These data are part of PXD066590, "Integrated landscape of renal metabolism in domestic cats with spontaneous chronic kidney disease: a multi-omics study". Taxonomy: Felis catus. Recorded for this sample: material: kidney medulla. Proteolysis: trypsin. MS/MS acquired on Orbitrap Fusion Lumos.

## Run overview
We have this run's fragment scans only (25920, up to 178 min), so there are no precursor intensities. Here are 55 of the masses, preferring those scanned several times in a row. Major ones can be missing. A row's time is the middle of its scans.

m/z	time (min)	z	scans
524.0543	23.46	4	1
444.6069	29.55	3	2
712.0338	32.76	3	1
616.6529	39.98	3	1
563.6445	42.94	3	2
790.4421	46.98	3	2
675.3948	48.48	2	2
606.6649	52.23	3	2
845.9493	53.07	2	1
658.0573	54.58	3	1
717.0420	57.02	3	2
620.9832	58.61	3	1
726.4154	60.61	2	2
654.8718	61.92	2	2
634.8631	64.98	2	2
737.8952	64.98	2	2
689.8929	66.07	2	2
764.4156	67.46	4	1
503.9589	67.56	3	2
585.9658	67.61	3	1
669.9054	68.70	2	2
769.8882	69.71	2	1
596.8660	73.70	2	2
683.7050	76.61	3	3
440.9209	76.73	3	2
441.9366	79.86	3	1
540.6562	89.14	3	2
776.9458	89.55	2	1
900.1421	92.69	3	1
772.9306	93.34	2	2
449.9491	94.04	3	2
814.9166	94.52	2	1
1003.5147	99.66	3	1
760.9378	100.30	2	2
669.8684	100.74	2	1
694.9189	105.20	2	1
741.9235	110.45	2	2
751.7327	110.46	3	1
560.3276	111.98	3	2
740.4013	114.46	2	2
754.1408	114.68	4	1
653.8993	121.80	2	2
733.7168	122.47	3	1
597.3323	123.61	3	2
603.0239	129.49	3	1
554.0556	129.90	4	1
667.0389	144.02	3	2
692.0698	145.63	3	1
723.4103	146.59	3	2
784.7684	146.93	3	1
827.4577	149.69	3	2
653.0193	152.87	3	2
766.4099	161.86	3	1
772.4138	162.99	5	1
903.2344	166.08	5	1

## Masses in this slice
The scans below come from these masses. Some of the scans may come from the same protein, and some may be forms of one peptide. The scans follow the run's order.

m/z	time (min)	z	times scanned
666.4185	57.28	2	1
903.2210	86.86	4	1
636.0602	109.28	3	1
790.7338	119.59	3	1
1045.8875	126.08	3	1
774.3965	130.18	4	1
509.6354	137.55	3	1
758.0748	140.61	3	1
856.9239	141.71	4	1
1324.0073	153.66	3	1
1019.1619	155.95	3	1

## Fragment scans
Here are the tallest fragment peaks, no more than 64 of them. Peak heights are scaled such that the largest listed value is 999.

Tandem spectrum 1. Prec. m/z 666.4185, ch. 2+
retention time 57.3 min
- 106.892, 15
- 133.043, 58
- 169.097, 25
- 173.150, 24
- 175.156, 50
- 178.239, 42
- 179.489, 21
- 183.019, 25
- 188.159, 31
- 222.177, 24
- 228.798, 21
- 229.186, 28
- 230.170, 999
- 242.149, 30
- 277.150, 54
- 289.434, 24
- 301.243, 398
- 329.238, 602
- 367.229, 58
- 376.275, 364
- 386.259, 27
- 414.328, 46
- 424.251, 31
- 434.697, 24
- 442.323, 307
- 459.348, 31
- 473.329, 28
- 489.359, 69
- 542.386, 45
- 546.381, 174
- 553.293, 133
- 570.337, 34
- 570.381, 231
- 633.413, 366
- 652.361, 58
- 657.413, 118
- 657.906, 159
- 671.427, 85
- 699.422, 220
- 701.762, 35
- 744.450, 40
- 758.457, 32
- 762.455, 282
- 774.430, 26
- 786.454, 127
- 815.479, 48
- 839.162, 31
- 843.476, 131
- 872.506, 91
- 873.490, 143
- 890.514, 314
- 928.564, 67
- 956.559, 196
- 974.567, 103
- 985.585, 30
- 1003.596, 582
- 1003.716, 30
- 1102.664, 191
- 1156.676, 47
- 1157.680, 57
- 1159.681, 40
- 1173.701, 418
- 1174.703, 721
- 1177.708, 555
Peak assignments:
y1 +K(tmt)	376.275
y2 +L	489.359
y3 +G	546.381
y4 +S	633.413
y5 +E	762.455
y6 +Q	890.514
y7 +L	1003.596
b1 +(tmt)-V	329.238
b2 +L	442.323
b3 +Q	570.381
b4 +E	699.422
b5 +S	786.454
b6 +G	843.476
b7 +L	956.559
y5-H2O	744.450
y6-H2O	872.506
y6-NH3	873.490
y7-H2O	985.585
a1	301.243
a2	414.328
a3	542.386
a4	671.427
a5	758.457
a6	815.479
a7	928.564
parent-H2O++	657.413
parent-NH3++	657.906
int. LQ	242.149
intact tag	230.170
Best candidate: (tmt)-VLQESGLK(tmt) - high, 99%

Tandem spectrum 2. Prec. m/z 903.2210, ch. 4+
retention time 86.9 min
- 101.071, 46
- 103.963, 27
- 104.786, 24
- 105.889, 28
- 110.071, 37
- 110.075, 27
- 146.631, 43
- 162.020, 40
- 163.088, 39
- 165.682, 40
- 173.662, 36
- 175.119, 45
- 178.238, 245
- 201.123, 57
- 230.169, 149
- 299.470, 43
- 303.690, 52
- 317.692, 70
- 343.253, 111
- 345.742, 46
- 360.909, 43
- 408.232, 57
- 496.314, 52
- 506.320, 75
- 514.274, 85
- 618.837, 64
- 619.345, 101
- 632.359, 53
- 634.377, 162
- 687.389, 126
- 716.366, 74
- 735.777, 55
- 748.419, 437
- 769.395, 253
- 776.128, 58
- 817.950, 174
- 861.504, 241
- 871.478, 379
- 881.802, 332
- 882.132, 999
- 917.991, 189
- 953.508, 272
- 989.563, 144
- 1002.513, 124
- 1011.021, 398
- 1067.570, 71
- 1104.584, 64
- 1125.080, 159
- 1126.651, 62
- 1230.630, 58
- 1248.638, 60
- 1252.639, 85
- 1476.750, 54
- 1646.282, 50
Peak assignments:
y1 +R	175.119
y5	514.274
y8 +PSA	769.395
y9 +K(tmt)	1126.651
y10++ +H	632.359
y14++	817.950
y16++ +AE	917.991
y17++ +A	953.508
y18++ +N(deam)	1011.021
y19++ +L	1067.570
y20++ +D	1125.080
b1 +(tmt)-I	343.253
b2 +Y	506.320
b3 +Q	634.377
b4 +N	748.419
b5 +I	861.504
b6 +Q	989.563
b7 +D	1104.584
b9 +GS	1248.638
b11 +LD	1476.750
y11-H2O++	687.389
y18-NH3++	1002.513
b9-H2O	1230.630
int. SL	201.123
Imm-Q	101.071
Imm-H	110.071
intact tag	230.169
Best candidate: (tmt)-IYQNIQDGSLDLN(deam)AAESGVQHK(tmt)PSAPQGGR - high, 98%

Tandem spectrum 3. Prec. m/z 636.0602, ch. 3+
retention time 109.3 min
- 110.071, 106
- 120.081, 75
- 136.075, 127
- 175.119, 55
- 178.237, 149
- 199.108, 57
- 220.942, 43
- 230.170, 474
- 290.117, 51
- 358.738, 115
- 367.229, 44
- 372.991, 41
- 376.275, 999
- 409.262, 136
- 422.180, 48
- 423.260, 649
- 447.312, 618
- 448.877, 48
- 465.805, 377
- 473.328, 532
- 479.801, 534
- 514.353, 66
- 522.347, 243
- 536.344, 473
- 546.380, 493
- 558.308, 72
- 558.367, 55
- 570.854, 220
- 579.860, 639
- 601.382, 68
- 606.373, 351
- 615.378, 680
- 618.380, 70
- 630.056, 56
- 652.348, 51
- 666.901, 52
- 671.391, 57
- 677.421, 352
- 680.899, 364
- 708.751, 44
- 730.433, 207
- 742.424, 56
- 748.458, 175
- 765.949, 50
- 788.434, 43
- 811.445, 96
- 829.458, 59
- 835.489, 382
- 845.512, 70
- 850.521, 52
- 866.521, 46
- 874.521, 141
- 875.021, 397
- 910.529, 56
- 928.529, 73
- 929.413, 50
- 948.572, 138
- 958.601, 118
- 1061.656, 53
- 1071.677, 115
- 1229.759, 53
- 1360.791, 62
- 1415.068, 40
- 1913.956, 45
Peak assignments:
y1 +K(tmt)	376.275
y2 +A	447.312
y3 +V	546.380
y4 +M	677.421
y5 +A	748.458
y6 +S	835.489
y7 +L	948.572
y8 +L	1061.656
b2++ +(tmt)-K(tmt)E	358.738
b3 +E	845.512
b3++	423.260
b4 +L	958.601
b4++	479.801
b5 +L	1071.677
b5++	536.344
b6++ +S	579.860
b7 +A	1229.759
b7++	615.378
b8 +M	1360.791
b8++	680.899
b9++ +V	730.433
b10++ +A	765.949
b6-H2O++	570.854
b7-H2O++	606.373
parent-H2O+++	630.056
int. SAM	290.117
intact tag	230.170
Best candidate: (tmt)-K(tmt)EELLSAMVAK(tmt) - high, 99%

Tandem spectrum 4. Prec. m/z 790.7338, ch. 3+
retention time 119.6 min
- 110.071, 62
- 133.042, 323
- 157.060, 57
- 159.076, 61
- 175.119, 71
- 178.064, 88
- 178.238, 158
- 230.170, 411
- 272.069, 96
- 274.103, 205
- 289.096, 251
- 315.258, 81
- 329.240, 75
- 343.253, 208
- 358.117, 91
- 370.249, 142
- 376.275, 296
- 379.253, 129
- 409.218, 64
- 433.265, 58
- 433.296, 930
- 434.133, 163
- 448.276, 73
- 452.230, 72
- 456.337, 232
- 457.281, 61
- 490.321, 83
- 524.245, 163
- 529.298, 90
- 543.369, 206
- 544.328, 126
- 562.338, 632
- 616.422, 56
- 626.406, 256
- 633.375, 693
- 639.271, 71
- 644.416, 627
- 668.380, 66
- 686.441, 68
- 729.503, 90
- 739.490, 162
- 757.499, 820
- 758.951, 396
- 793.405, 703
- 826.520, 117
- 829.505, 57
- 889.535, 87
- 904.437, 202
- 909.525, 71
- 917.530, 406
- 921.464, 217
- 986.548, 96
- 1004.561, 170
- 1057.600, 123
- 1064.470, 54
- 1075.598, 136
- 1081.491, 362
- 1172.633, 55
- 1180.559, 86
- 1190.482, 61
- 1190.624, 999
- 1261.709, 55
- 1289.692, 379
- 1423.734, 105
Peak assignments:
y1 +K(tmt)	376.275
y2 +G	433.296
y3 +E	562.338
y4 +A	633.375
y5 +C(cam)	793.405
y6 +Q	921.464
y7 +C(cam)	1081.491
y8 +V	1180.559
b1 +(tmt)-L	343.253
b2 +L	456.337
b3 +S	543.369
b4 +T	644.416
b5 +L	757.499
b6 +C(cam)	917.530
b7 +S	1004.561
b8 +A	1075.598
b9 +D	1190.624
b10 +V	1289.692
y3-H2O	544.328
y6-NH3	904.437
y6-H2O++	452.230
y7-NH3	1064.470
b4-H2O	626.406
b5-H2O	739.490
b7-H2O	986.548
a1	315.258
a4	616.422
a5	729.503
a6	889.535
int. SA	159.076
int. SAD	274.103
int. C(cam)Q	289.096
int. C(cam)SAD	434.133
Imm-C(cam)	133.042
intact tag	230.170
Best candidate: (tmt)-LLSTLC(cam)SADVC(cam)QC(cam)AEGK(tmt) - high, 99%

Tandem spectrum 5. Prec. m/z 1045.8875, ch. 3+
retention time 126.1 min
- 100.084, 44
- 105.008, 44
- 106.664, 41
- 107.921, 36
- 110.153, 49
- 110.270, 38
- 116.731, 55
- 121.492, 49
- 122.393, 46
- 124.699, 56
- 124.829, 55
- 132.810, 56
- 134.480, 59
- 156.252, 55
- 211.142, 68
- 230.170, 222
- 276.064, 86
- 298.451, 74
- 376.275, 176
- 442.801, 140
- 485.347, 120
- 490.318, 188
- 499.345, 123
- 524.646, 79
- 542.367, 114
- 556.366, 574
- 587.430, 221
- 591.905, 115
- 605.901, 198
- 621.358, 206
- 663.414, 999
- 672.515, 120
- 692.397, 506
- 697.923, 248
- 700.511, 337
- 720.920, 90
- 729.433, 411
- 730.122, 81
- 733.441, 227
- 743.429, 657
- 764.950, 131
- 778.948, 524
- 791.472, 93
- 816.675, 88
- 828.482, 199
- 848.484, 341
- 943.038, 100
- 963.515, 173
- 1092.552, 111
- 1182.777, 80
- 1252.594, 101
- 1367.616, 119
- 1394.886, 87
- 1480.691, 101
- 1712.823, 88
Peak assignments:
y1 +K(tmt)	376.275
y2 +N	490.318
y3 +M	621.358
y4 +A	692.397
y5 +V	791.472
y6 +G	848.484
y7 +D	963.515
y8 +E	1092.552
y9 +C(cam)	1252.594
y10 +D	1367.616
y11 +L	1480.691
b1 +(tmt)-K(tmt)	587.430
b2 +I	700.511
b4++ +PS	442.801
b5++ +L	499.345
b6++ +N	556.366
b7++ +V	605.901
b8++ +D	663.414
b9++ +C(cam)	743.429
b10++ +A	778.948
b11++ +V	828.482
a2	672.515
int. DC(cam)	276.064
intact tag	230.170
Best candidate: (tmt)-K(tmt)IPSLNVDC(cam)AVLDC(cam)EDGVAMNK(tmt) - high, 99%

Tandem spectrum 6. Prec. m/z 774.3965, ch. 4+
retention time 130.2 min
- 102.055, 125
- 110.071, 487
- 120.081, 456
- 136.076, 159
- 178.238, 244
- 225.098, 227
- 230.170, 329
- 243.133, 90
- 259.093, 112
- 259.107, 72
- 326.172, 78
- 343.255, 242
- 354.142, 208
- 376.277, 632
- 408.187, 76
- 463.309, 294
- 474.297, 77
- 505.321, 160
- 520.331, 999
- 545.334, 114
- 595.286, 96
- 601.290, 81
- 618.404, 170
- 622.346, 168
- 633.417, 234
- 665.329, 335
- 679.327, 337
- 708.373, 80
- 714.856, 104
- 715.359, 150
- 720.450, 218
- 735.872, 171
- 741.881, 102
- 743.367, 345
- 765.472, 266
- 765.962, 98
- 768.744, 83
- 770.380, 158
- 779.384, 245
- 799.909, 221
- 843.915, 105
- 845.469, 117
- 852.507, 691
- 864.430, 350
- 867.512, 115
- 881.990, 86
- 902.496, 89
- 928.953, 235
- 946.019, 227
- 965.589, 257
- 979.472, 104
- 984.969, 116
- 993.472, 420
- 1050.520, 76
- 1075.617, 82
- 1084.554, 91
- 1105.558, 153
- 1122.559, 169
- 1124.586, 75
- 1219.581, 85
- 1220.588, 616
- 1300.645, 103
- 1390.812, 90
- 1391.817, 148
Peak assignments:
y1 +K(tmt)	376.277
y2 +S	463.309
y3 +G	520.331
y4 +L	633.417
y5 +S	720.450
y6 +F	867.512
b2 +SH	225.098
b3 +E	354.142
b5 +LQ	595.286
b6 +L	708.373
b10++	601.290
b11 +V	1300.645
b12++ +Q	714.856
b13++ +G	743.367
b14++ +L	799.909
b15++ +E	864.430
b16++ +E	928.953
b17++ +E	993.472
int. EL	243.133
int. EE	259.093
Imm-E	102.055
Imm-H	110.071
Imm-F	120.081
intact tag	230.170
b12++ M+1	715.359
Best candidate: SHELQLNNHQVQGLEEELEFSLGSK(tmt) - high, 99%

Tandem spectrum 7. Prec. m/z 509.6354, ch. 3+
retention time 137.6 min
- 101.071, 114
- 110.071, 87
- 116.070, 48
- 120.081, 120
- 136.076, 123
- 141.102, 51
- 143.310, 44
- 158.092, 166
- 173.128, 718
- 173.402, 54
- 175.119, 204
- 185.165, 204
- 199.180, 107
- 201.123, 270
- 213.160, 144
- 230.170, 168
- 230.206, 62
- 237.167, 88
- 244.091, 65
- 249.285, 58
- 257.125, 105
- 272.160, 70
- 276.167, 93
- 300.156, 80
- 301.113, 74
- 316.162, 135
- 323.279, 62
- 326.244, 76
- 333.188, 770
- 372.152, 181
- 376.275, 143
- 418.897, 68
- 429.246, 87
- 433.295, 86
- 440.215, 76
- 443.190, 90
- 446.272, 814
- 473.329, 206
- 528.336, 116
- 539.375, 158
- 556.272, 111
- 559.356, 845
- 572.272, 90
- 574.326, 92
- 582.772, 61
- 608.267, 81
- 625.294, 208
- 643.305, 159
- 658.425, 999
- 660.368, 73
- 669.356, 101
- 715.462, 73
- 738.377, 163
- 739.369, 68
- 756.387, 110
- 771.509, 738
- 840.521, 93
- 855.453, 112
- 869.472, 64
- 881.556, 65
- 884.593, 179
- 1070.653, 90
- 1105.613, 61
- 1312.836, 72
Peak assignments:
y1 +R	175.119
y2 +T	276.167
y3 +G	333.188
y4 +L	446.272
y5 +L	559.356
y6 +V	658.425
y7 +I	771.509
y8 +I	884.593
y10 +DA	1070.653
b2 +TV	201.123
b3 +A	272.160
b6 +GQD	572.272
b7 +A	643.305
b8 +I	756.387
b9 +I	869.472
y1-NH3	158.092
y3-NH3	316.162
y4-NH3	429.246
b5-NH3	440.215
b7-H2O	625.294
b8-H2O	738.377
b8-NH3	739.369
a2	173.128
int. IV-CO	185.165
int. IV	213.160
int. QD	244.091
int. AGQ	257.125
int. DAI	300.156
int. GQD	301.113
int. IIV	326.244
int. AGQD	372.152
Imm-Q	101.071
Best candidate: TVAGQDAIIVLLGTR - high, 99%

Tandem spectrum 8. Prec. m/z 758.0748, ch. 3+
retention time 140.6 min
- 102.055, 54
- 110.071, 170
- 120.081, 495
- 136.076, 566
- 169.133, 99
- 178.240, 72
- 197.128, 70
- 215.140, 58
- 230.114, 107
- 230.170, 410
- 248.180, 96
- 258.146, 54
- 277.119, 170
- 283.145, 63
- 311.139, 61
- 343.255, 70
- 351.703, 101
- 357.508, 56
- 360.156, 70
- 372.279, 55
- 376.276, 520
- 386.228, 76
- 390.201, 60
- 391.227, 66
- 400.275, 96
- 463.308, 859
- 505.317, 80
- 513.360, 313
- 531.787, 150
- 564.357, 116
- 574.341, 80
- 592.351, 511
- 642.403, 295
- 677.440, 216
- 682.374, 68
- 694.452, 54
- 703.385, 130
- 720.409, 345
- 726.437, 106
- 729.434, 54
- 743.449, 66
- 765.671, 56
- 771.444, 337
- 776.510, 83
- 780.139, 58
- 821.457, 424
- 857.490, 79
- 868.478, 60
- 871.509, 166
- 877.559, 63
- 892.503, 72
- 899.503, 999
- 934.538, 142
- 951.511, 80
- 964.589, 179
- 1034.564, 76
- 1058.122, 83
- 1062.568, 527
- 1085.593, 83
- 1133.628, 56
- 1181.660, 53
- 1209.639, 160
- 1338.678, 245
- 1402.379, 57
Peak assignments:
y1 +K(tmt)	376.276
y2 +S	463.308
y3 +E	592.351
y4 +Q	720.409
y5 +T	821.457
y6 +L	934.538
b2 +(tmt)-GL	400.275
b3 +L	513.360
b4 +E	642.403
b5 +E	771.444
b6 +Q	899.503
b7 +Y	1062.568
b8 +F	1209.639
b9 +E	1338.678
y3-H2O	574.341
y4-NH3	703.385
y4-H2O++	351.703
a2	372.279
a5	743.449
a6	871.509
int. LT-H2O	197.128
int. LT	215.140
int. TQ	230.114
int. FE	277.119
int. YF-CO	283.145
int. YF	311.139
int. FEL	390.201
Imm-E	102.055
Imm-F	120.081
Imm-Y	136.076
intact tag	230.170
Best candidate: (tmt)-GLLEEQYFELTQESK(tmt) - high, 99%

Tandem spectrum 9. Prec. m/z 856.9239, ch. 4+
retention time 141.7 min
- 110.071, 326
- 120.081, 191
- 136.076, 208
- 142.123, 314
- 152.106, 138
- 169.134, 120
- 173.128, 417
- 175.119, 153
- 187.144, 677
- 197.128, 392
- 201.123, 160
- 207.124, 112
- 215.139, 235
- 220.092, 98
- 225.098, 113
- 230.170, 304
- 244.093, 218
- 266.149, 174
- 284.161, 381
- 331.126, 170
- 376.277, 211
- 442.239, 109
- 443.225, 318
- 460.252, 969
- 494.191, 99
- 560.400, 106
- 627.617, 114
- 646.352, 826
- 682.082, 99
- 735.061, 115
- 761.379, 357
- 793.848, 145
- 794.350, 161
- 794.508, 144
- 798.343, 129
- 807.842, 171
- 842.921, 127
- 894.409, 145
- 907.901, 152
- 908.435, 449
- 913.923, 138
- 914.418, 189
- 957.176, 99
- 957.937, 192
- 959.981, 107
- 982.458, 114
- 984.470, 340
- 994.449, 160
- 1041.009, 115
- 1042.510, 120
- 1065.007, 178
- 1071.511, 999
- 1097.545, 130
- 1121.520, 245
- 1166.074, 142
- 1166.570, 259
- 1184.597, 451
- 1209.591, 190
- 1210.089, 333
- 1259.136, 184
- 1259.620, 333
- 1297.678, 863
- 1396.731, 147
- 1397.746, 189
Peak assignments:
y1 +R	175.119
y4 +PTS	460.252
y6 +SV	646.352
y7 +D	761.379
y9 +YF	1071.511
y10 +L	1184.597
y11 +L	1297.678
y19++	1097.545
y20++ +H	1166.074
y21++ +S	1209.591
b2 +LT	215.139
b8	908.435
y4-H2O	442.239
y4-NH3	443.225
b2-H2O	197.128
b3-H2O	284.161
a2	187.144
int. SL-CO	173.128
int. SL	201.123
int. SH	225.098
int. DQ	244.093
int. SDQ	331.126
int. SDQY	494.191
Imm-H	110.071
Imm-F	120.081
Imm-Y	136.076
y20++ M+1	1166.570
y21++ M+1	1210.089
Best candidate: LTSLSDQYVSHFETEGPHVLLYFDSVPTSR - fairly high, 90%

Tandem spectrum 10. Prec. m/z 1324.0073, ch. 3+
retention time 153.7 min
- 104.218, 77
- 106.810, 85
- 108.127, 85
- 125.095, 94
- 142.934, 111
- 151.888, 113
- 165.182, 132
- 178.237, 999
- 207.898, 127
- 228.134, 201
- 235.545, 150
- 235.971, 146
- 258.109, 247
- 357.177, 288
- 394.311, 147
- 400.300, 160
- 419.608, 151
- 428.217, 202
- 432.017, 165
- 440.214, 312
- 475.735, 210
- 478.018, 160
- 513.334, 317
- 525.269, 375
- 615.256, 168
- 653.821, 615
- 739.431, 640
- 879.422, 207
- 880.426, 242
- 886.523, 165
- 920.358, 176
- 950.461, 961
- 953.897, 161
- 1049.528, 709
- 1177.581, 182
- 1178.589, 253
Peak assignments:
y2 +HK(tmt)	513.334
y4 +PE	739.431
b6	879.422
b7 +A	950.461
b8 +V	1049.528
b9 +Q	1177.581
int. GAV	228.134
int. VQE	357.177
int. AVQE	428.217
b9 M+1	1178.589
Best candidate: (tmt)-EC(cam)VGFGAVQEVAVGLVQPASATLYDYYNPEHK(tmt) - low, 60% / other - low, 40%

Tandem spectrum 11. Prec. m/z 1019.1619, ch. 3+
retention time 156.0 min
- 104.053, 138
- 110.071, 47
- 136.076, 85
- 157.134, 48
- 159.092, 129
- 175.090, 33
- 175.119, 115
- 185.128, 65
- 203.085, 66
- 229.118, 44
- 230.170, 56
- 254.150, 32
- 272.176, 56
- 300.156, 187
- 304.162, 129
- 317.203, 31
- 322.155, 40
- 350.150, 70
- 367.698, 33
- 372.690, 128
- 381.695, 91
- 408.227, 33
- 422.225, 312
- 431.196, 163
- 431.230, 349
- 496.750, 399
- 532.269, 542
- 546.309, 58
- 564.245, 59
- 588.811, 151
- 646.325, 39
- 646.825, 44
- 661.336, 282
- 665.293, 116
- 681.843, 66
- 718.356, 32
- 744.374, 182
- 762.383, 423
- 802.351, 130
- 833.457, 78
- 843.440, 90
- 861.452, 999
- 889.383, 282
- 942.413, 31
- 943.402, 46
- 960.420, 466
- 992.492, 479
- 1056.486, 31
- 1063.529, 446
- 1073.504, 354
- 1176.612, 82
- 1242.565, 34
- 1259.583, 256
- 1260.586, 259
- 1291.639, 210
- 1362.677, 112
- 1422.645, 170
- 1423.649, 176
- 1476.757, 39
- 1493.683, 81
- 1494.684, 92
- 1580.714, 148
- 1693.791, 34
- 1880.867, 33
Peak assignments:
y1 +R	175.119
y2 +E	304.162
y4 +ME	564.245
y5 +T	665.293
y6 +H	802.351
y7 +S	889.383
y8 +A	960.420
y9 +I	1073.504
y10 +W	1259.583
y11 +Y	1422.645
y12 +A	1493.683
y13 +S	1580.714
y14 +L	1693.791
b1 +(tmt)-S	317.203
b3 +TQ	546.309
b4 +D	661.336
b5 +T	762.383
b6 +V	861.452
b7 +M	992.492
b8 +A	1063.529
b9 +L	1176.612
b10 +D	1291.639
b11 +A	1362.677
y8-H2O	942.413
y8-NH3	943.402
y9-NH3	1056.486
y10-NH3	1242.565
b5-H2O	744.374
b6-H2O	843.440
a6	833.457
int. AL-CO	157.134
int. MA-CO	175.090
int. AL	185.128
int. MA	203.085
int. LD	229.118
int. ALD	300.156
int. YW-CO	322.155
int. YW	350.150
int. MALD	431.196
Imm-M	104.053
Imm-H	110.071
Imm-Y	136.076
Imm-W	159.092
intact tag	230.170
y10 M+1	1260.586
y11 M+1	1423.649
y12 M+1	1494.684
Best candidate: (tmt)-STQDTVMALDALSAYWIASHTMEER - high, 99%

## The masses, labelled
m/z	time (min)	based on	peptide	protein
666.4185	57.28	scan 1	(tmt)-VLQESGLK(tmt)	BLVRB
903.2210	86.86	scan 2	(tmt)-IYQNIQDGSLDLN(deam)AAESGVQHK(tmt)PSAPQGGR	Ras-related protein Rab-14 (A0ABI7X389)
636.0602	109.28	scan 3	(tmt)-K(tmt)EELLSAMVAK(tmt)	Coronin (A0ABI7WHQ9)
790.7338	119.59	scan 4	(tmt)-LLSTLC(cam)SADVC(cam)QC(cam)AEGK(tmt)	C4a anaphylatoxin (A0ABI7YU38)
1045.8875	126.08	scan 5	(tmt)-K(tmt)IPSLNVDC(cam)AVLDC(cam)EDGVAMNK(tmt)	CLYBL
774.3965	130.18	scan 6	SHELQLNNHQVQGLEEELEFSLGSK(tmt)	C4a anaphylatoxin (A0ABI7YU38)
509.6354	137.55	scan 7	TVAGQDAIIVLLGTR	BLVRB
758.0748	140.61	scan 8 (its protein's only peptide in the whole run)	(tmt)-GLLEEQYFELTQESK(tmt)	ROCK1 (rests on one peptide)
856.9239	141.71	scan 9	LTSLSDQYVSHFETEGPHVLLYFDSVPTSR	C4a anaphylatoxin (A0ABI7YU38)
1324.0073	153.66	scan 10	(tmt)-EC(cam)VGFGAVQEVAVGLVQPASATLYDYYNPEHK(tmt) (uncertain)	C4a anaphylatoxin (A0ABI7YU38), if the peptide is right
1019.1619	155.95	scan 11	(tmt)-STQDTVMALDALSAYWIASHTMEER	C4a anaphylatoxin (A0ABI7YU38)

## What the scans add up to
- Scans 1 and 7: 2 peptides of NAD(P)-binding domain-containing protein (BLVRB, A0ABI8AMX9). These scans cover residues 86-100 and 160-167 of its 228 residues.
- Scans 4, 6, 9 and 11: 4 peptides of C4a anaphylatoxin (A0ABI7YU38). These scans cover residues 1405-1429, 1445-1469, 1608-1637 and 1682-1698 of its 1848 residues. Scan 10 may belong here too.